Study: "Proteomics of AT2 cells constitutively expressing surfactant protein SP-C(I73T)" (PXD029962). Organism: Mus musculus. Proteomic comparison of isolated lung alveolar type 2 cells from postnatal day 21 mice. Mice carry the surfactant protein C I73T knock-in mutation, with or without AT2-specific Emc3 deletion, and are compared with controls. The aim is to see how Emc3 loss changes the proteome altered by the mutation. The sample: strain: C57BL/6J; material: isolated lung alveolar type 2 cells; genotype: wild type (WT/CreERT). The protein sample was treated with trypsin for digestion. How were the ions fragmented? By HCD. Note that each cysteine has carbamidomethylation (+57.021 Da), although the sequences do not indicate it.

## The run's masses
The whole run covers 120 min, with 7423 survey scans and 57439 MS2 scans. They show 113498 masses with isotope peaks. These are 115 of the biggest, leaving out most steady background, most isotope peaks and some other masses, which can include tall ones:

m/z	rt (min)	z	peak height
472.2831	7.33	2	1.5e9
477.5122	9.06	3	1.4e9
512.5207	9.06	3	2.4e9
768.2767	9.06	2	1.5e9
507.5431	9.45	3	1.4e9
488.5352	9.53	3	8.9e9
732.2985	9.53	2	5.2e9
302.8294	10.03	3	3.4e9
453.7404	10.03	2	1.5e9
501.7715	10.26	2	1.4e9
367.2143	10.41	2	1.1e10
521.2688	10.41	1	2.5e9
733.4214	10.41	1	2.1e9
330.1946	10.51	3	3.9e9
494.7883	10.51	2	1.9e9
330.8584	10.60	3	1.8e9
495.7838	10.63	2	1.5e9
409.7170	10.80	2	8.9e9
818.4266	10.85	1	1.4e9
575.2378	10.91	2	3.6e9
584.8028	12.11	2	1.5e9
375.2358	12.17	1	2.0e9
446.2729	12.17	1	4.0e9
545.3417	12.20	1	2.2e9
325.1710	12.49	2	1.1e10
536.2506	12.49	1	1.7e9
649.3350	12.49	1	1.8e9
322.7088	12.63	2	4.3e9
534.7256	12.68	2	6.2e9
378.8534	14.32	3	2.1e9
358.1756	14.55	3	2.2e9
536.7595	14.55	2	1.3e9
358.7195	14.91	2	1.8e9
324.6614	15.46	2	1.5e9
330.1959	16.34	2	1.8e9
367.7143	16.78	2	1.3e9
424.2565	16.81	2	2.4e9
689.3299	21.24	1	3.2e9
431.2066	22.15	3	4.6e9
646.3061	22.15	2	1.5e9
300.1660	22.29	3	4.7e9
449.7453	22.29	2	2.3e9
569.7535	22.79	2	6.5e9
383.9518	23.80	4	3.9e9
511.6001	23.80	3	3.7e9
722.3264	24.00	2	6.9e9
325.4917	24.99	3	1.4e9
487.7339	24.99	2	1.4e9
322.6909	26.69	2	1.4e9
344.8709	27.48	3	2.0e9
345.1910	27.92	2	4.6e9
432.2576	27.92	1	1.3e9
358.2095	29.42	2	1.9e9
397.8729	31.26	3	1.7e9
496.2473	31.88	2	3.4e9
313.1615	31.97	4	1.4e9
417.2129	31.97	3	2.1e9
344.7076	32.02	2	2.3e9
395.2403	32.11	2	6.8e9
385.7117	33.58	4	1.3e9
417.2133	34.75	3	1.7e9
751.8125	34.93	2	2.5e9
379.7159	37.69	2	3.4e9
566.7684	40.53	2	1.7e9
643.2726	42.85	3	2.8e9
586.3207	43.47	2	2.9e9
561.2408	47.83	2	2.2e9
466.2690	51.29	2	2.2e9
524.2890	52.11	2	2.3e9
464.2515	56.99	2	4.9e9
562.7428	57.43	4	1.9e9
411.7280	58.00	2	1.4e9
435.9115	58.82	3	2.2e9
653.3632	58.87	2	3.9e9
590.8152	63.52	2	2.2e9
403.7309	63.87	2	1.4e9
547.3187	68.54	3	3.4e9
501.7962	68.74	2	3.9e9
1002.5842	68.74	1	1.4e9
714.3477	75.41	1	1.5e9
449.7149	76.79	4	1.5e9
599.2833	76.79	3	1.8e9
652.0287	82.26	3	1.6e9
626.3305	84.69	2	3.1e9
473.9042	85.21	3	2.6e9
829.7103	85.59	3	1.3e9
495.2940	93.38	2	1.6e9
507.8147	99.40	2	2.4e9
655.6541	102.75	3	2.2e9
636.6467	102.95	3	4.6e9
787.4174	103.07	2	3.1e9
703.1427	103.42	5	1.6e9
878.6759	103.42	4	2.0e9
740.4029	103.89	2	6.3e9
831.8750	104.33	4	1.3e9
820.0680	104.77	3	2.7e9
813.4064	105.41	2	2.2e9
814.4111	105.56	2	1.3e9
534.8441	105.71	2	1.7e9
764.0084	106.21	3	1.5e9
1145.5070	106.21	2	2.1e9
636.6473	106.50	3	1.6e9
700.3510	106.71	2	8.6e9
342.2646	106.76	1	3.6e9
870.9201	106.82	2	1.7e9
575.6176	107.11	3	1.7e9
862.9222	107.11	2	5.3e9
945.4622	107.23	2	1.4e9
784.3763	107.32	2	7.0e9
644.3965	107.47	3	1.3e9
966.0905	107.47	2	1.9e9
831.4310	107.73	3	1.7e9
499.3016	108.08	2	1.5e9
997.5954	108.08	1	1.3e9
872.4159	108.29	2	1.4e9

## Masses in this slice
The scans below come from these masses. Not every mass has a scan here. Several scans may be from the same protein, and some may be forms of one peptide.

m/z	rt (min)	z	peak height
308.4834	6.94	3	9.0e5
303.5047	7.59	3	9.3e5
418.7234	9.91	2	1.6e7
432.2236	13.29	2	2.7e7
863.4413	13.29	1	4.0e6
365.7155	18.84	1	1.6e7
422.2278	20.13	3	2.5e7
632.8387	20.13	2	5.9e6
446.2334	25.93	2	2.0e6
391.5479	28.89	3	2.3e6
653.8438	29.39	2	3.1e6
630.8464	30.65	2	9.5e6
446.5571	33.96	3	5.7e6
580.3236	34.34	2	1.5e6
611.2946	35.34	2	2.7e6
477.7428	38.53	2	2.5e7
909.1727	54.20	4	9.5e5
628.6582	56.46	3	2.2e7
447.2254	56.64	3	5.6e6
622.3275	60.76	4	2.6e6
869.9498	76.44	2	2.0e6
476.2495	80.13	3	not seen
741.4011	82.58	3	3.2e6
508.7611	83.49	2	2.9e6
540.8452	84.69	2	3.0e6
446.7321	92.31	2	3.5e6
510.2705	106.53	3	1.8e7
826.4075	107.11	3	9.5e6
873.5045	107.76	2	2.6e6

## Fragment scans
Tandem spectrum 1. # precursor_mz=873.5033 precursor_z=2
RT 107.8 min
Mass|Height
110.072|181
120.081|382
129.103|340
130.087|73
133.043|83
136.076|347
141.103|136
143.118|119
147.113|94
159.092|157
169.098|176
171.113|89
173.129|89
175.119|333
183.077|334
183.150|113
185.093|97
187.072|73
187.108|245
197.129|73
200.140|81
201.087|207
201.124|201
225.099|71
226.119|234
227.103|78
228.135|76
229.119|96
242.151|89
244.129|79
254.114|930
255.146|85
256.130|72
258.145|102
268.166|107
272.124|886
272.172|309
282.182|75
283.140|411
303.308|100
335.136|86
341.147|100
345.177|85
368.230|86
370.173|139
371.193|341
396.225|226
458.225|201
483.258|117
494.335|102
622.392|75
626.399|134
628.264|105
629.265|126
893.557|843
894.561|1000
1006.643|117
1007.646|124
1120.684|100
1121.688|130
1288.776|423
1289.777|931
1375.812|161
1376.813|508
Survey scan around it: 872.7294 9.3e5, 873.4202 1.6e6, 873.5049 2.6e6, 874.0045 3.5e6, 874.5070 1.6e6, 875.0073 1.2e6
Top candidate: (ac)-ASAVSPANLPAVLLQPR (99%)
Source protein: Host cell factor 1 (Hcfc1, Q61191)
Explained peaks: y1 (175.12), y2 (272.17), y5 (626.40), y8 (893.56), y9 (1006.64), y10 (1120.68), y12 (1288.78), y13 (1375.81), b2 (201.09), b3 (272.12), b4 (371.19), b5 (458.23), y2-NH3 (255.15), b2-H2O (183.08), b3-H2O (254.11), a3 (244.13), internal SPA (256.13), internal SAV (258.15), internal PAV (268.17), internal LPA (282.18), internal PAN (283.14), internal SAVS (345.18), internal SPAN (370.17), internal PANL (396.23), internal PAVLL (494.34), internal PAVLLQ (622.39), y9 iso1 (1007.65), y10 iso1 (1121.69)

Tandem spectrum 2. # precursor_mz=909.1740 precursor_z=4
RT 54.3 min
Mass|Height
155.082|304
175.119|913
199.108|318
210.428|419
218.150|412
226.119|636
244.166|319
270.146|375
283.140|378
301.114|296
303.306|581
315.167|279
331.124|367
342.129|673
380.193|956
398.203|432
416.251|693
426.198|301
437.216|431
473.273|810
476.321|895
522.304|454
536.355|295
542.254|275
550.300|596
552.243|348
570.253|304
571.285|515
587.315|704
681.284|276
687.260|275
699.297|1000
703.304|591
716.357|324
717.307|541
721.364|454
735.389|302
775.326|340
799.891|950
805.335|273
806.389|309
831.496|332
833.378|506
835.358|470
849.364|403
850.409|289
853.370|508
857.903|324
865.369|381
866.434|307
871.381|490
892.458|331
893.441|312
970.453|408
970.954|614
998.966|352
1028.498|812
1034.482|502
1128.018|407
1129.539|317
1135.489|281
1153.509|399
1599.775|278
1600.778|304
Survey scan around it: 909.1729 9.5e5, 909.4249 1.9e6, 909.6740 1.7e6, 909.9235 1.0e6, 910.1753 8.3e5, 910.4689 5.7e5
Top candidate: SGIGTGDEPGPQGLNGEAGPEDPSRETPSQENGPTAK (90%)
Source protein: Protein phosphatase 1G (Ppm1g, Q61074)
Explained peaks: y2 (218.15), y4 (416.25), y5 (473.27), y6 (587.32), y7 (716.36), y10 (1028.50), y11 (1129.54), y15²⁺ (799.89), y18²⁺ (970.45), y19²⁺ (998.97), y20²⁺ (1034.48), b4 (315.17), b8 (717.31), b10 (871.38), b13 (1153.51), b5-H2O (398.20), b7-H2O (570.25), b8-H2O (699.30), b10-H2O (853.37), internal AGP (226.12), internal PTA (270.15), internal GPQ (283.14), internal NGE (301.11), internal GTGD (331.12), internal DEP (342.13), internal PGPQ (380.19), internal PGPQG (437.22), internal PGPQGL (550.30), internal PSRET (571.29), y18²⁺ iso1 (970.95)

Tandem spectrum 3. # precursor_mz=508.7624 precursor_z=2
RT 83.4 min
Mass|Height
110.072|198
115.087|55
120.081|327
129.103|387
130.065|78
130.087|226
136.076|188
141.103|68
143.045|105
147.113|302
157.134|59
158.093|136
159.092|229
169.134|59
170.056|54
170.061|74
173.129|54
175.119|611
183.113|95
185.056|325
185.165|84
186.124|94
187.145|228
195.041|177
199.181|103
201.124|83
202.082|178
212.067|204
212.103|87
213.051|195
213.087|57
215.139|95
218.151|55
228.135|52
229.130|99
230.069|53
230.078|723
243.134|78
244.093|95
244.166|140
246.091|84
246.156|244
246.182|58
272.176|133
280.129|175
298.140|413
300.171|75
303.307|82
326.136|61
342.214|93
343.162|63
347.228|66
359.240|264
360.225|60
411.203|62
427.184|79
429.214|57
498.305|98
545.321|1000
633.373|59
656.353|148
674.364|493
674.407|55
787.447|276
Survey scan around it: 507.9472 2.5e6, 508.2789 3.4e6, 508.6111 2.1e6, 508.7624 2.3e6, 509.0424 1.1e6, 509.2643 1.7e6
Top candidate: DNLEWLAR (99%)
Source protein: 26S proteasome non-ATPase regulatory subunit 1 (Psmd1, Q3TXS7)
Explained peaks: y1 (175.12), y2 (246.16), y3 (359.24), y4 (545.32), y5 (674.36), y6 (787.45), b2 (230.08), b3 (343.16), y1-NH3 (158.09), y2-NH3 (229.13), y3-NH3 (342.21), y5-H2O (656.35), b2-H2O (212.07), b2-NH3 (213.05), b3-NH3 (326.14), a2 (202.08), internal LE-CO (215.14), internal NL (228.14), internal LE (243.13), internal WL-CO (272.18), internal WL (300.17), internal LEW-H2O (411.20), internal LEW (429.21), imm W (159.09)

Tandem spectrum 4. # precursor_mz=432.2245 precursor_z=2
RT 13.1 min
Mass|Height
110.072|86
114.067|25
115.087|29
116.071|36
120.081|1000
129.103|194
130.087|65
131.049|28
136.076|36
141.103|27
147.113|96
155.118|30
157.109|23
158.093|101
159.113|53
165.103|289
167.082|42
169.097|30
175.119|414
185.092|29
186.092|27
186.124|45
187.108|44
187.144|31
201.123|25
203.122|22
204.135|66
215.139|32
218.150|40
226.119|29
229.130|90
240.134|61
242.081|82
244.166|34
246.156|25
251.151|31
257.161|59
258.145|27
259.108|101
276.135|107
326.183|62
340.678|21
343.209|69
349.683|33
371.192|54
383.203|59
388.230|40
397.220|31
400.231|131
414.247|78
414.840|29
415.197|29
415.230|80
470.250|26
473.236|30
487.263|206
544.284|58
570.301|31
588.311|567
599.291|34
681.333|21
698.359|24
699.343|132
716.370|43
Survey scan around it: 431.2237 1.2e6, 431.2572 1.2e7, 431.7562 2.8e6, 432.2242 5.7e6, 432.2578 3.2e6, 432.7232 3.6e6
Top candidate: FQTSGPAR (99%)
Source protein: Cytochrome P450 2S1 (Cyp2s1, Q9DBX6)
Explained peaks: y1 (175.12), y2 (246.16), y3 (343.21), y4 (400.23), y5 (487.26), y6 (588.31), y7 (716.37), b2 (276.14), y1-H2O (157.11), y1-NH3 (158.09), y2-NH3 (229.13), y3-NH3 (326.18), y4-NH3 (383.20), y6-H2O (570.30), y7-H2O (698.36), y7-NH3 (699.34), y7-H2O²⁺ (349.68), b2-NH3 (259.11), internal PA-CO (141.10), internal PA (169.10), internal GPA (226.12), imm F (120.08)

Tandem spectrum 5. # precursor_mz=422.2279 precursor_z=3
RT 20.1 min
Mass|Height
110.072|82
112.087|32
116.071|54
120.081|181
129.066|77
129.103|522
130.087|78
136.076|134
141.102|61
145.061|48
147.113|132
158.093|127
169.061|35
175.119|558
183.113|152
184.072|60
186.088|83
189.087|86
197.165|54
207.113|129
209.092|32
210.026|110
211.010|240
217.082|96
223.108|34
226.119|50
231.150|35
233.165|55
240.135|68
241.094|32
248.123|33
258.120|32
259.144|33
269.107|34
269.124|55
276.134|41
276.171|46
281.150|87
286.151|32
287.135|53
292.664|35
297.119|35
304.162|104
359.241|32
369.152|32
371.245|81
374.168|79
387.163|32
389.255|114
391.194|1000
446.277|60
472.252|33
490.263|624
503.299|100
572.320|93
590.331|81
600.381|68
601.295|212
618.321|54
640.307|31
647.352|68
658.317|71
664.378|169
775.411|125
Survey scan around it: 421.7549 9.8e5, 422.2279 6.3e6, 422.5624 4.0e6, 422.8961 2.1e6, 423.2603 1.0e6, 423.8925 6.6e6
Top candidate: KFIGGSGQVSER (99%)
Source protein: Amine oxidase [flavin-containing] B (Maob, Q8BW75)
Explained peaks: y1 (175.12), y2 (304.16), y3 (391.19), y4 (490.26), y5 (618.32), b2 (276.17), b3 (389.26), b4 (446.28), b5 (503.30), b6 (590.33), b7 (647.35), b8 (775.41), y1-NH3 (158.09), y2-H2O (286.15), y2-NH3 (287.14), y3-NH3 (374.17), y4-H2O (472.25), y5-NH3 (601.30), y6-NH3 (658.32), b2-NH3 (259.14), b3-H2O (371.25), b6-H2O (572.32), internal GS (145.06), internal GQ (186.09), internal SE-CO (189.09), internal SE (217.08), imm R-NH3 (112.09), imm F (120.08)

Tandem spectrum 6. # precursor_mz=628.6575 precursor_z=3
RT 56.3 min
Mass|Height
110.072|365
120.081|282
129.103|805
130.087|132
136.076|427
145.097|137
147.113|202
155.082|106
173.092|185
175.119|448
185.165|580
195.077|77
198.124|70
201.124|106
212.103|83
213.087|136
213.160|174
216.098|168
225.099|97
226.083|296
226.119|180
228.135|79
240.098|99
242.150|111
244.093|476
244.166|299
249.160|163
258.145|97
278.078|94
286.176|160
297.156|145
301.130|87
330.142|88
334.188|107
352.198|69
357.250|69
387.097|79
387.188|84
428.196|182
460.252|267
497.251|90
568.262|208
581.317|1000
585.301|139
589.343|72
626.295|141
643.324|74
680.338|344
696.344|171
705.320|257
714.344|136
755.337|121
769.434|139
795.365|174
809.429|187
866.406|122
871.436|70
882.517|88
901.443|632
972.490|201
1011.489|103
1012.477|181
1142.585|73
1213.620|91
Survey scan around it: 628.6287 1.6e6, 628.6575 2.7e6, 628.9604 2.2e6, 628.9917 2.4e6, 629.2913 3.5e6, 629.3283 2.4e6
Top candidate: VLNSQEALQPVHYEEK (90%)
Source protein: Amine oxidase [flavin-containing] B (Maob, Q8BW75)
Explained peaks: y1 (147.11), y4 (568.26), y5 (705.32), y7 (901.44), y9 (1142.59), y10 (1213.62), b2 (213.16), y1-H2O (129.10), y1-NH3 (130.09), y2-H2O (258.15), y3-H2O (387.19), y8-H2O (1011.49), y8-NH3 (1012.48), a2 (185.17), internal NSQ (330.14), internal PVH (334.19), internal PVHY (497.25), internal PVHYE (626.30), internal PVHYEE (755.34), imm H (110.07), imm Y (136.08)
Probably co-isolated: SKPGAAMVEM(ox)ADGYAVDR, 3+, precursor 628.63. Ions: y1 (175.12), y4 (460.25), b7 (643.32), y6 (680.34), y7 (795.37), y8 (866.41), b9 (871.44)

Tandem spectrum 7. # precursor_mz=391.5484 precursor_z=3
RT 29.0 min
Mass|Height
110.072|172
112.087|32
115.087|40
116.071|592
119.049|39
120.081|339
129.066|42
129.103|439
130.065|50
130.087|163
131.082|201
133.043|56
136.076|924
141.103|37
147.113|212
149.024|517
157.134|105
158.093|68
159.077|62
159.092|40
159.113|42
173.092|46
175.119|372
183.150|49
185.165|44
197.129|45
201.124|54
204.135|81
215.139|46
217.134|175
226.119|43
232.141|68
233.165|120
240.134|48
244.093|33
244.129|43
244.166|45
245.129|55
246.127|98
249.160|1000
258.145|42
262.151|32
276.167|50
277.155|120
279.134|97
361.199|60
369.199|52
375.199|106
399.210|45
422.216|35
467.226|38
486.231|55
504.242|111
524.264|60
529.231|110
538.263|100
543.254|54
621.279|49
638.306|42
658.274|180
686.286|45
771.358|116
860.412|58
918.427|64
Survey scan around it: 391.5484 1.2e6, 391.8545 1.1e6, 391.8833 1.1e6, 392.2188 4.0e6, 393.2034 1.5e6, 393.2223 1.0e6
Top candidate: ALKDQLEAER (90%)
Source protein: Centrosomal protein of 131 kDa (Cep131, Q62036)
Explained peaks: y1 (175.12), y3 (375.20), y4 (504.24), y7 (860.41), y1-NH3 (158.09), y4-H2O (486.23), a2 (157.13), imm R-NH3 (112.09)

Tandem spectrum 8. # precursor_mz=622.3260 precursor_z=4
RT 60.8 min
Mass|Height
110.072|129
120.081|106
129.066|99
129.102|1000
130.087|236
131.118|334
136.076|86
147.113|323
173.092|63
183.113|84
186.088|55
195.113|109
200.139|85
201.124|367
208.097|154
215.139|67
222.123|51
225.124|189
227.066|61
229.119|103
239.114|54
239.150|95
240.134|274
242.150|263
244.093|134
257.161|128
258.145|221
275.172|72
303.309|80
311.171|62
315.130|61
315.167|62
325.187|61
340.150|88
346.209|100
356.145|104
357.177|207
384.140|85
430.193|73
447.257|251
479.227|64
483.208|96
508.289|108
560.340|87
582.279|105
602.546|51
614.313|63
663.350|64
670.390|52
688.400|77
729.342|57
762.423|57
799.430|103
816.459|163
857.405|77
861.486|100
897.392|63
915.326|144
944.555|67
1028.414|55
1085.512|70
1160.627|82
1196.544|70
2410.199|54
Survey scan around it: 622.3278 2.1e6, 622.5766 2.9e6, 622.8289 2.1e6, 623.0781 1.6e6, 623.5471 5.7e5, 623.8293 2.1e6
Top candidate: LQDLQGEKDALDSEKQQITAQK (99%)
Source protein: Protein diaphanous homolog 1 (Diaph1, O08808)
Explained peaks: y1 (147.11), y2 (275.17), y3 (346.21), y4 (447.26), y5 (560.34), y6 (688.40), y7 (816.46), y8 (944.56), y10 (1160.63), b2 (242.15), b3 (357.18), y1-H2O (129.10), y1-NH3 (130.09), y2-H2O (257.16), y2-NH3 (258.15), y6-H2O (670.39), y7-NH3 (799.43), b2-NH3 (225.12), b3-NH3 (340.15), internal QGE (315.13), internal GEK (315.17), internal GEKD (430.19)

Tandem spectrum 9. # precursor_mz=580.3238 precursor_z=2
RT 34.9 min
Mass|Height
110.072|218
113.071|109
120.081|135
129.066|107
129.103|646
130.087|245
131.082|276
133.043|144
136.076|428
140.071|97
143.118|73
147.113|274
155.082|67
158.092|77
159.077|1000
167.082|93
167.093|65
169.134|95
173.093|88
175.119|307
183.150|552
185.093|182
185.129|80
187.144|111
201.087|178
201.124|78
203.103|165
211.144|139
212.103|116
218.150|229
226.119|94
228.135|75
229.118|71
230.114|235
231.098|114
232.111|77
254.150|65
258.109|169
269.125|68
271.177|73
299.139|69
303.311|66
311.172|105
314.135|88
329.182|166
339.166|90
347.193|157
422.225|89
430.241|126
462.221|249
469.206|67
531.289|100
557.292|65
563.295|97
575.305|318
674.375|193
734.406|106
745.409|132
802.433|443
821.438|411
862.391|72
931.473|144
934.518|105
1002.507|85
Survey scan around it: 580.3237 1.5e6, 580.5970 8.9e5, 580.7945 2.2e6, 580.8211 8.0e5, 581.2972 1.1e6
Top candidate: GAPISAIQSTSK (90%)
Source protein: WD repeat-containing protein 90 (Wdr90, Q6ZPG2)
Explained peaks: y1 (147.11), y4 (422.23), y7 (734.41), y8 (821.44), y9 (934.52), b2 (129.07), b3 (226.12), y1-H2O (129.10), y1-NH3 (130.09)
Probably co-isolated: TGAEGAVLDEAK, 2+, precursor 580.79. Ions: b2 (159.08), y2 (218.15), b3 (230.11), y3 (347.19), y4 (462.22), y5 (575.31), y6 (674.38), y7 (745.41), y8 (802.43), y9 (931.47), y10 (1002.51)

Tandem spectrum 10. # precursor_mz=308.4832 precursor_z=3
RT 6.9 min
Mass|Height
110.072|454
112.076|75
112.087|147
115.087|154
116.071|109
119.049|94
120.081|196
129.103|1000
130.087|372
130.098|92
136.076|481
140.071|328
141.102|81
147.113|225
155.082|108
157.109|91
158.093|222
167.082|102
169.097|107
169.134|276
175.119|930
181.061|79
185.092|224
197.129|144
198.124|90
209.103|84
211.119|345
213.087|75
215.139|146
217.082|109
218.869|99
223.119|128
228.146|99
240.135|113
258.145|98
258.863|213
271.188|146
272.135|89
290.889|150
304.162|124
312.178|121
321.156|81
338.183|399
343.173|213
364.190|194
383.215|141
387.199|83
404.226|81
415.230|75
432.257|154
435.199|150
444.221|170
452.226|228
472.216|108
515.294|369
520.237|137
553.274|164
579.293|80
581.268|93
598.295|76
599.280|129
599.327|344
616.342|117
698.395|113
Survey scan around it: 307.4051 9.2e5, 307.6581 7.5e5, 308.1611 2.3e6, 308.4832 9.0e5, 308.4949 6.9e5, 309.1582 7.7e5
Top candidate: ARDENYR (99%)
Source protein: Vitamin K epoxide reductase complex subunit 1 (Vkorc1, Q9CRC0)
Explained peaks: y1 (175.12), y2 (338.18), y3 (452.23), y4 (581.27), b2 (228.15), b3 (343.17), b4 (472.22), y1-H2O (157.11), y1-NH3 (158.09), y2-NH3 (321.16), y3-NH3 (435.20), b2-NH3 (211.12), a4 (444.22), imm R-NH3 (112.09), imm Y (136.08)

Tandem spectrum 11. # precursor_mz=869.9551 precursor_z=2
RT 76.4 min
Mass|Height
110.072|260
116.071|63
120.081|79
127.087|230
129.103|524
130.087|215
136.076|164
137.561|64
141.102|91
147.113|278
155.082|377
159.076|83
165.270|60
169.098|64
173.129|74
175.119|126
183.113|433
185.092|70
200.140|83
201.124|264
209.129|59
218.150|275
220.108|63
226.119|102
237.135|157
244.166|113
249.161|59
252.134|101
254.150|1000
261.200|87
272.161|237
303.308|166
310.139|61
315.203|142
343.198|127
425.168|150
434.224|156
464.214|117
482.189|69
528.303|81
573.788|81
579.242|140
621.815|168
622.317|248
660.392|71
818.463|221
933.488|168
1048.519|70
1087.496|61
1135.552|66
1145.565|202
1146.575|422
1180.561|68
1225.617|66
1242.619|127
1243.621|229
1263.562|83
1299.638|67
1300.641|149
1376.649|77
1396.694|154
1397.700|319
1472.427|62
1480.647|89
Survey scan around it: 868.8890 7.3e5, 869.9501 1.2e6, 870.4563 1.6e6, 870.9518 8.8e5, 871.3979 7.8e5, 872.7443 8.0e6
Top candidate: LSAAPGPPDDGTLLSEAK (90%)
Source protein: Centrosomal protein of 131 kDa (Cep131, Q62036)
Explained peaks: y1 (147.11), y2 (218.15), y4 (434.22), y6 (660.39), y8 (818.46), y9 (933.49), y10 (1048.52), y11 (1145.57), y12 (1242.62), y12²⁺ (621.82), y13 (1299.64), y14 (1396.69), b2 (201.12), b3 (272.16), b4 (343.20), y1-H2O (129.10), y1-NH3 (130.09), y2-H2O (200.14), b2-H2O (183.11), b3-H2O (254.15), a2 (173.13), a3 (244.17), a4 (315.20), internal PG-CO (127.09), internal AP-CO (141.10), internal PG (155.08), internal SA (159.08), internal AP (169.10), internal APG (226.12), internal PGP (252.13), internal PPD (310.14), internal PPDD (425.17), internal PGPPD (464.21), internal PPDDG (482.19), internal PGPPDD (579.24), y12²⁺ iso1 (622.32)

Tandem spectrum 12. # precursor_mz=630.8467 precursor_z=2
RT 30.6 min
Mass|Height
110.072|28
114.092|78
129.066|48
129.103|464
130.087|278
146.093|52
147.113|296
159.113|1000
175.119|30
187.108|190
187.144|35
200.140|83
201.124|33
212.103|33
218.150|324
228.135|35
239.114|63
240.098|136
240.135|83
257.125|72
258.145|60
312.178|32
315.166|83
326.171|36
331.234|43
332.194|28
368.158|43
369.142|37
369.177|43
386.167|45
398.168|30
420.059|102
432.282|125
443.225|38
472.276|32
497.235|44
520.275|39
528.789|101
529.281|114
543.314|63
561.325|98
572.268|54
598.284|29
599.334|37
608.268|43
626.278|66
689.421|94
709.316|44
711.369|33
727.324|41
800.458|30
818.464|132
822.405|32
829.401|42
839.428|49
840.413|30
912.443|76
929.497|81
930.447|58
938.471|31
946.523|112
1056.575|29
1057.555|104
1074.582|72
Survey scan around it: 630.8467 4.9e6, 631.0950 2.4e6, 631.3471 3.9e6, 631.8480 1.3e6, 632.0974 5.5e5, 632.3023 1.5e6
Top candidate: SVQQEKETIAK (99%)
Source protein: ATP synthase peripheral stalk subunit b, mitochondrial (Atp5pb, Q9CQQ7)
Explained peaks: y1 (147.11), y2 (218.15), y3 (331.23), y4 (432.28), y5 (561.33), y6 (689.42), y7 (818.46), y8 (946.52), y9 (1074.58), b2 (187.11), b3 (315.17), b4 (443.23), b5 (572.27), b7 (829.40), b8 (930.45), y1-H2O (129.10), y1-NH3 (130.09), y2-H2O (200.14), y2-NH3 (201.12), y5-H2O (543.31), y7-H2O (800.46), y8-NH3 (929.50), y9-H2O (1056.58), y9-NH3 (1057.56), y9-H2O²⁺ (528.79), y9-NH3²⁺ (529.28), b8-H2O (912.44), a2 (159.11), internal VQ (228.14), internal EK-H2O (240.14), internal QQ (257.13), internal EK (258.15), internal QQE-H2O (368.16), internal QQE (386.17), internal KETI (472.28)

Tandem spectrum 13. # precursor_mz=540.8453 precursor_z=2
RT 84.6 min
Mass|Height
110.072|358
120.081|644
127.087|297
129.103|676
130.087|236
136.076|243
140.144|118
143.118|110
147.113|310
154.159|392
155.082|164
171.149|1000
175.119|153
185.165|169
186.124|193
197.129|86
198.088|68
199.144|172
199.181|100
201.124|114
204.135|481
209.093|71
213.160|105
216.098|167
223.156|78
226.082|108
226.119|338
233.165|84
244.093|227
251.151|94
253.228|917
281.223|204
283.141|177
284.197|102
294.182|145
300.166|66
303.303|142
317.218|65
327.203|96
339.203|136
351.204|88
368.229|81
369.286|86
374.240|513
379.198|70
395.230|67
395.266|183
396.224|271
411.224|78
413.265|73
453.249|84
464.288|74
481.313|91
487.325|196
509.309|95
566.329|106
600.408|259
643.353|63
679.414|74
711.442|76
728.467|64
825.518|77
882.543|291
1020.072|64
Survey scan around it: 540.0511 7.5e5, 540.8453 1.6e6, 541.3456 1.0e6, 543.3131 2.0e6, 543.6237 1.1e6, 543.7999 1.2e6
Top candidate: VVGPQLIGIGK (99%)
Source protein: Intraflagellar transport protein 172 homolog (Ift172, Q6VH22)
Explained peaks: y1 (147.11), y2 (204.14), y3 (317.22), y4 (374.24), y5 (487.33), y6 (600.41), y7 (728.47), y8 (825.52), y8²⁺ (413.27), y9 (882.54), b2 (199.14), y1-H2O (129.10), y1-NH3 (130.09), y2-H2O (186.12), y7-NH3 (711.44), a2 (171.15), internal GPQ (283.14), internal LIG (284.20), internal PQL (339.20), internal GPQL (396.22), internal PQLIG (509.31)

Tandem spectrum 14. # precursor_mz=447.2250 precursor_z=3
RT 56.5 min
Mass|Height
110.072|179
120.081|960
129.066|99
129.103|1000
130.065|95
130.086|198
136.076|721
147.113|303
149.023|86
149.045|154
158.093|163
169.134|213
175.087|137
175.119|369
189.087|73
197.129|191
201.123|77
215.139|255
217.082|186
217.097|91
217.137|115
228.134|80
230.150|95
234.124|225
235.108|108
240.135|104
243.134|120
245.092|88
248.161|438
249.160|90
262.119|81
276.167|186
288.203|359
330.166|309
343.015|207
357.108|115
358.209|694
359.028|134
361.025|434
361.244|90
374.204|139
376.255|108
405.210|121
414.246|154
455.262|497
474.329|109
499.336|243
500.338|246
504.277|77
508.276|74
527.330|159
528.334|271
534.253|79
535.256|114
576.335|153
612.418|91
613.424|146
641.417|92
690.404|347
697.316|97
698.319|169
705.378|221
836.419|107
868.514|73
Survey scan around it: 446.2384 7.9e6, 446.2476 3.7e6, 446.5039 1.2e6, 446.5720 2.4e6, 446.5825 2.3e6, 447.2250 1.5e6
Top candidate: NFELMEAEKTK (99%)
Source protein: Erlin-1 (Erlin1, Q91X78)
Explained peaks: y1 (147.11), y2 (248.16), y3 (376.26), y5 (576.34), y6 (705.38), y7 (836.42), b2 (262.12), y1-H2O (129.10), y1-NH3 (130.09), y2-H2O (230.15), b2-NH3 (245.09), a2 (234.12), imm F (120.08)

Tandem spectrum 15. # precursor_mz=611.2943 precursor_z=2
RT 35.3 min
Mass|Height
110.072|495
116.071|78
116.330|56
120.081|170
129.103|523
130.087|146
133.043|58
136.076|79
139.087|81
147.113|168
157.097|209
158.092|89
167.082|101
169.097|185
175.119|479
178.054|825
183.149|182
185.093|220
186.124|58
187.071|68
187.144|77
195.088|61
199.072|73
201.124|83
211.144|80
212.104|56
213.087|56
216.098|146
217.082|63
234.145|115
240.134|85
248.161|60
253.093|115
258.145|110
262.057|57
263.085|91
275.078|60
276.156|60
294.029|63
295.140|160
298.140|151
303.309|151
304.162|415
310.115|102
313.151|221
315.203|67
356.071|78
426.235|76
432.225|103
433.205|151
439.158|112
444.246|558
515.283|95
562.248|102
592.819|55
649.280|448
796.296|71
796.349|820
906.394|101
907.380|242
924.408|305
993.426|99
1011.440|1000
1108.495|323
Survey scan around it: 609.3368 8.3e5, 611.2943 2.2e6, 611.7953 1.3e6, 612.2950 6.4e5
Top candidate: IPSQFSEEER (99%)
Source protein: N-fatty-acyl-amino acid synthase/hydrolase PM20D1 (Pm20d1, Q8C165)
Explained peaks: y1 (175.12), y2 (304.16), y3 (433.21), y4 (562.25), y5 (649.28), y6 (796.35), y7 (924.41), y8 (1011.44), y9 (1108.50), b2 (211.14), b4 (426.24), y1-NH3 (158.09), y7-H2O (906.39), y7-NH3 (907.38), y8-H2O (993.43), a2 (183.15), internal PS-CO (157.10), internal PS-H2O (167.08), internal PS (185.09), internal SE-H2O (199.07), internal SQ (216.10), internal SE (217.08), internal PSQ-H2O (295.14), internal PSQ (313.15), imm F (120.08)

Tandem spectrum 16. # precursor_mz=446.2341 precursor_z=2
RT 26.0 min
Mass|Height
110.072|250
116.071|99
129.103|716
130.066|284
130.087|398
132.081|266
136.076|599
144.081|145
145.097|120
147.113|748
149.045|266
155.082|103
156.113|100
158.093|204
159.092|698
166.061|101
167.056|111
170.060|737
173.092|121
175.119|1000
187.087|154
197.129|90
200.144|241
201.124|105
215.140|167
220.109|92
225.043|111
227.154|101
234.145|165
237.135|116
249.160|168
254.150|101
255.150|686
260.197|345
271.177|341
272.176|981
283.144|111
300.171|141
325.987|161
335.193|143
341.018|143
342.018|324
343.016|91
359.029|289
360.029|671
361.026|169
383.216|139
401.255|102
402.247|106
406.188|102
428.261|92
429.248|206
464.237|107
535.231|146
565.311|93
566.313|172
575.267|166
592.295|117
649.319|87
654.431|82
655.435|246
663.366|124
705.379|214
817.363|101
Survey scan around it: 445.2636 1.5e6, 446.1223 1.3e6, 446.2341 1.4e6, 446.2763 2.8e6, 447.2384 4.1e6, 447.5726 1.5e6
Top candidate: WLQETSK (99%)
Source protein: Host cell factor 1 (Hcfc1, Q61191)
Explained peaks: y1 (147.11), y2 (234.15), y3 (335.19), y4 (464.24), y5 (592.30), y6 (705.38), b2 (300.17), y1-H2O (129.10), y1-NH3 (130.09), y5-NH3 (575.27), a2 (272.18), imm W (159.09)

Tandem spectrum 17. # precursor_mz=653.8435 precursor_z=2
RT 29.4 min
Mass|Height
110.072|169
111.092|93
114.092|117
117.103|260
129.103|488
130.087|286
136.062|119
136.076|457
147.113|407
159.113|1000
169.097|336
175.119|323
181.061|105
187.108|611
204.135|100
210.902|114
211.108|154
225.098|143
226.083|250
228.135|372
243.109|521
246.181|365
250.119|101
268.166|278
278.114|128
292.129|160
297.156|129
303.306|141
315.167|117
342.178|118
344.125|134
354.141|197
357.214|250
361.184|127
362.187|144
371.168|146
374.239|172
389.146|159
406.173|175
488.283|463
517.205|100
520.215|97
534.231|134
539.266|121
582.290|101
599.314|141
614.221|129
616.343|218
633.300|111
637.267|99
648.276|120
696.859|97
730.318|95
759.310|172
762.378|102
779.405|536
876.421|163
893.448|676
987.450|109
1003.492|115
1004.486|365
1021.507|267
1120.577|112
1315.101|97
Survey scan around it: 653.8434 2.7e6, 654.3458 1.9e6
Top candidate: VSVQNYQNQVK (99%)
Source protein: N-fatty-acyl-amino acid synthase/hydrolase PM20D1 (Pm20d1, Q8C165)
Explained peaks: y1 (147.11), y2 (246.18), y3 (374.24), y4 (488.28), y5 (616.34), y6 (779.41), y7 (893.45), y8 (1021.51), y9 (1120.58), b2 (187.11), y1-H2O (129.10), y1-NH3 (130.09), y3-NH3 (357.21), y5-NH3 (599.31), y6-NH3 (762.38), y7-NH3 (876.42), y8-NH3 (1004.49), b2-H2O (169.10), b3-H2O (268.17), a2 (159.11), internal VQ (228.14), internal QN (243.11), internal NY-CO (250.12), internal NY (278.11), internal YQ (292.13), internal SVQ-H2O (297.16), internal SVQ (315.17), internal VQN (342.18), internal QNQ (371.17), internal QNY (406.17), internal NYQN (520.22), internal QNYQ (534.23), imm Y (136.08)

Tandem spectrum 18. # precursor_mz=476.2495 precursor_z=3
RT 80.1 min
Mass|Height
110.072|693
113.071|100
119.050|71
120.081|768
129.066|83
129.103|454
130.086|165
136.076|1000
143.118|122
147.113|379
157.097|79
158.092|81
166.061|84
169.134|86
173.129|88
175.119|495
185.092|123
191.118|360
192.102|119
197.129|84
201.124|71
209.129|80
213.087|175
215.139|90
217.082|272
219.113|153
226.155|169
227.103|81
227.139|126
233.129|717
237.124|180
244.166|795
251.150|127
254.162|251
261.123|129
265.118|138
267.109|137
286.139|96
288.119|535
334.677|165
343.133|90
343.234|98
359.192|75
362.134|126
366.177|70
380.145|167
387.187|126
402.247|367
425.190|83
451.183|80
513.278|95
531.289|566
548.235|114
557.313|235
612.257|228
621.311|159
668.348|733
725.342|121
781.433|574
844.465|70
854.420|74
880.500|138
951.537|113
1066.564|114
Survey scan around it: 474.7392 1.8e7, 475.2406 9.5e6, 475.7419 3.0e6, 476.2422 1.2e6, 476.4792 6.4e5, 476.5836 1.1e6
Top candidate: PYTNAVIHEVQR (90%)
Source protein: Cytochrome P450 (Cyp2d22, Q9JKY7) (or a close relative)
Explained peaks: y1 (175.12), y3 (402.25), y4 (531.29), y5 (668.35), y5²⁺ (334.68), y6 (781.43), y7 (880.50), y8 (951.54), b2 (261.12), y1-NH3 (158.09), y4-H2O (513.28), a2 (233.13), internal YT-CO (237.12), internal IH (251.15), internal YT (265.12), internal HE (267.11), internal HEV (366.18), imm H (110.07), imm Y (136.08)

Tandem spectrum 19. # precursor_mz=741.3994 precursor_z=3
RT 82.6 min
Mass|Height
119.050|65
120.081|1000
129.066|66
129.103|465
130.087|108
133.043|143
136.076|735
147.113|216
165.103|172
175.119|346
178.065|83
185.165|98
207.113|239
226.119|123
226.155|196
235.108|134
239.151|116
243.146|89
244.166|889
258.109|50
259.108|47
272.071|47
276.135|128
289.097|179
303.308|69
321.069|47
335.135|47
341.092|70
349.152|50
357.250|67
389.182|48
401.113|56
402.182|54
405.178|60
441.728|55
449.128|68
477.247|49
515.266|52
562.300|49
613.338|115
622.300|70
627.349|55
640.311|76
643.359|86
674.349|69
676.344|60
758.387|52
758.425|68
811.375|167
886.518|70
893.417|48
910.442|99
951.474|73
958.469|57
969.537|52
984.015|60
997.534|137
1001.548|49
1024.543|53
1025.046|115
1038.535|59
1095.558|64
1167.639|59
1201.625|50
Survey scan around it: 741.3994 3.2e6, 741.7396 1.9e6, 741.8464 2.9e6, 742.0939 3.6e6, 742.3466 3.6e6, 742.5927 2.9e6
Top candidate: VREELIQELGPGRAPSLSDR (90%)
Source protein: Cytochrome P450 2S1 (Cyp2s1, Q9DBX6)
Explained peaks: y1 (175.12), y6 (674.35), y12²⁺ (613.34), y18²⁺ (984.02), b5 (627.35), b8 (997.53), b10 (1167.64), b19²⁺ (1024.54), y10-NH3 (1038.54), y11-NH3 (1095.56), b2-NH3 (239.15), a8 (969.54), b19²⁺ iso1 (1025.05)

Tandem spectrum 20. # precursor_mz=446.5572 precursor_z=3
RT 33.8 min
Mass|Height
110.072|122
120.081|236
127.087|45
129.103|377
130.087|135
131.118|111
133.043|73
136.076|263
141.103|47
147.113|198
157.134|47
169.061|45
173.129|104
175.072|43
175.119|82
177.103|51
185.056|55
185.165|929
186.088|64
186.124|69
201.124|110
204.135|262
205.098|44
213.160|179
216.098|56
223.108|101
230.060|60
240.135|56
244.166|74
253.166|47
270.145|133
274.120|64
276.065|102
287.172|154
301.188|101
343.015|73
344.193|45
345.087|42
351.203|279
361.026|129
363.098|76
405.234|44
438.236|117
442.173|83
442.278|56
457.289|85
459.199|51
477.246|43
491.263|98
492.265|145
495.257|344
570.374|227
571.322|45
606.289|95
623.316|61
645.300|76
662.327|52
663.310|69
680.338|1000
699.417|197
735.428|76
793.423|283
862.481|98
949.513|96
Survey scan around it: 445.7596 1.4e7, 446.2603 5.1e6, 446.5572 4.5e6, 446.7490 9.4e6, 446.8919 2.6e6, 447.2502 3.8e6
Top candidate: LCDSYEIRPGK (99%)
Source protein: Heterogeneous nuclear ribonucleoprotein Q (Hnrnpr, Q8VHM5)
Explained peaks: y1 (147.11), y2 (204.14), y3 (301.19), y4 (457.29), y5 (570.37), y6 (699.42), y7 (862.48), y8 (949.51), b2 (274.12), y1-H2O (129.10), y1-NH3 (130.09), y2-H2O (186.12), imm C(cam) (133.04), imm Y (136.08)
Probably co-isolated: VLGQGSFGK, 2+, precursor 446.75. Ions: b2 (213.16), y3 (351.20), y4 (438.24), y5 (495.26), y6 (623.32), y7 (680.34), y8 (793.42)

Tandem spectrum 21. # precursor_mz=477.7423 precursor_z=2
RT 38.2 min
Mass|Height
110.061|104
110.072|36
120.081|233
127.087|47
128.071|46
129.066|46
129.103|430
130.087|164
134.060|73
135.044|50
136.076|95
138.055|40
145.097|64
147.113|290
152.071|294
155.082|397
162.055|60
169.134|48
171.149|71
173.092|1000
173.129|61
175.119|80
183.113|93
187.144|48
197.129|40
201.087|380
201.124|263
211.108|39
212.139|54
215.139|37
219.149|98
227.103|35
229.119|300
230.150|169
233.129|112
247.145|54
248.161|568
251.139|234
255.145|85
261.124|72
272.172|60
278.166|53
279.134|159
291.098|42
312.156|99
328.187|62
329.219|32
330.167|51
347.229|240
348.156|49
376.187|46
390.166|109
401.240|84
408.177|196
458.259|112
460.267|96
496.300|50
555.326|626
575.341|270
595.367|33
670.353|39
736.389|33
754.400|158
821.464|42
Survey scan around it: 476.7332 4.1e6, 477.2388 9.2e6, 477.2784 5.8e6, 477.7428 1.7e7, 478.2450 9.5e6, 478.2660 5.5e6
Top candidate: KTMVSCTK (55%)
Source protein: A disintegrin and metalloproteinase with thrombospondin motifs 19 (Adamts19, P59509), if the peptide is right
Explained peaks: y1 (147.11), y2 (248.16), b2 (230.15), b4 (460.27), y1-H2O (129.10), y1-NH3 (130.09), b2-H2O (212.14)

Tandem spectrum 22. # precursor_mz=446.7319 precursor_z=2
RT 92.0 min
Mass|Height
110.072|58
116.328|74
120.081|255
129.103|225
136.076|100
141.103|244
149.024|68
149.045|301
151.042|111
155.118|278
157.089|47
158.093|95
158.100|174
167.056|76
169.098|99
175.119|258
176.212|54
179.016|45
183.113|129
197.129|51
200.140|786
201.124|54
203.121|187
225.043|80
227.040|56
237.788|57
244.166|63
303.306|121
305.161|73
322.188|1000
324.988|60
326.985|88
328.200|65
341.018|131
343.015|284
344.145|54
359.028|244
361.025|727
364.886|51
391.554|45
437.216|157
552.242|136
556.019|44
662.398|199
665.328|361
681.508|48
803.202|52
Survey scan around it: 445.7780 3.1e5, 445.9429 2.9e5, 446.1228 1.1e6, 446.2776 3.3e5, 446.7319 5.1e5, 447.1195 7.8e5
Top candidate: NILDDFR (90%)
Source protein: Dolichyl-diphosphooligosaccharide--protein glycosyltransferase subunit STT3B (Stt3b, Q3TDQ1)
Explained peaks: y1 (175.12), y2 (322.19), y3 (437.22), y4 (552.24), y5 (665.33), y1-NH3 (158.09), y2-NH3 (305.16), a2 (200.14), internal LDD (344.15), imm F (120.08)

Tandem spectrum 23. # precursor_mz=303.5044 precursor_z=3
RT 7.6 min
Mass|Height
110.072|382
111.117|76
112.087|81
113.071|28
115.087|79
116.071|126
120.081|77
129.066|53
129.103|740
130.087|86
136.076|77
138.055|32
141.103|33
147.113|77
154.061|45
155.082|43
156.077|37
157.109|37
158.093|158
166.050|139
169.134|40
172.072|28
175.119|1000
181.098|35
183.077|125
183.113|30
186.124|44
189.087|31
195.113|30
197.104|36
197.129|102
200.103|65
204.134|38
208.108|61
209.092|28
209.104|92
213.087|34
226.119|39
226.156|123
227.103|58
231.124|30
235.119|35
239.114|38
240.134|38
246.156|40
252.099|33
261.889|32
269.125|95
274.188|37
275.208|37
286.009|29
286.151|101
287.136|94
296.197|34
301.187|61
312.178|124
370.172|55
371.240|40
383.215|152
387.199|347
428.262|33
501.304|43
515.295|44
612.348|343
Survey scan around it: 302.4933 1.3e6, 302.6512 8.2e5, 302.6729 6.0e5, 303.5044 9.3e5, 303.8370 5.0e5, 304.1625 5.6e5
Top candidate: AQPPKPDR (99%)
Source protein: NHS-like protein 3 (Nhsl3, A2A7S8)
Explained peaks: y1 (175.12), y3 (387.20), y4 (515.30), y5 (612.35), b2 (200.10), y1-H2O (157.11), y1-NH3 (158.09), y3-NH3 (370.17), b2-NH3 (183.08), imm R-NH3 (112.09)

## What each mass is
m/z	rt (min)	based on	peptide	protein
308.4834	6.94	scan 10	ARDENYR	Vkorc1
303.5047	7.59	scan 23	AQPPKPDR	Nhsl3
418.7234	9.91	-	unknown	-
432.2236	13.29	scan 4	FQTSGPAR	Cyp2s1
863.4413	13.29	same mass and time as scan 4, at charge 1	FQTSGPAR	Cyp2s1
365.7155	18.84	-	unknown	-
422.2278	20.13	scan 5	KFIGGSGQVSER	Maob
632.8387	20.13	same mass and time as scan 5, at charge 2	KFIGGSGQVSER	Maob
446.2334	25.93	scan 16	WLQETSK	Hcfc1
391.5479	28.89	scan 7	ALKDQLEAER	Cep131
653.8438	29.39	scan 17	VSVQNYQNQVK	Pm20d1
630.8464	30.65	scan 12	SVQQEKETIAK	Atp5pb
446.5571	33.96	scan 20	LCDSYEIRPGK	Hnrnpr
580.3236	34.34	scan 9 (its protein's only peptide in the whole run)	GAPISAIQSTSK	Wdr90 (rests on one peptide)
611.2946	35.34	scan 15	IPSQFSEEER	Pm20d1
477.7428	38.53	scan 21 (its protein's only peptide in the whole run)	KTMVSCTK (uncertain)	Adamts19, if the peptide is right (rests on one peptide)
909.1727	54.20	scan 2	SGIGTGDEPGPQGLNGEAGPEDPSRETPSQENGPTAK	Ppm1g
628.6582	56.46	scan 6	VLNSQEALQPVHYEEK	Maob
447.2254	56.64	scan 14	NFELMEAEKTK	Erlin1
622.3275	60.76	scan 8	LQDLQGEKDALDSEKQQITAQK	Diaph1
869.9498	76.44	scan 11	LSAAPGPPDDGTLLSEAK	Cep131
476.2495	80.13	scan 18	PYTNAVIHEVQR	Cyp2d22 (or a close relative)
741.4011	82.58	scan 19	VREELIQELGPGRAPSLSDR	Cyp2s1
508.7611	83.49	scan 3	DNLEWLAR	Psmd1
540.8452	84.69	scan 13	VVGPQLIGIGK	Ift172
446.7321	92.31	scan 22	NILDDFR	Stt3b
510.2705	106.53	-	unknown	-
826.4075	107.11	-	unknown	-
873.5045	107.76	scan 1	(ac)-ASAVSPANLPAVLLQPR	Hcfc1

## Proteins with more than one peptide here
- Scans 1 and 16: 2 peptides of Host cell factor 1 (Hcfc1, Q61191). These scans cover residues 2-18 and 2009-2015 of its 2045 residues.
- Scans 4 and 19: 2 peptides of Cytochrome P450 2S1 (Cyp2s1, Q9DBX6). These scans cover residues 260-267 and 329-348 of its 501 residues.
- Scans 5 and 6: 2 peptides of Amine oxidase [flavin-containing] B (Maob, Q8BW75). These scans cover residues 209-220 and 371-386 of its 520 residues.
- Scans 7 and 11: 2 peptides of Centrosomal protein of 131 kDa (Cep131, Q62036). These scans cover residues 493-510 and 834-843 of its 1060 residues.
- Scans 15 and 17: 2 peptides of N-fatty-acyl-amino acid synthase/hydrolase PM20D1 (Pm20d1, Q8C165). These scans cover residues 39-48 and 471-481 of its 503 residues.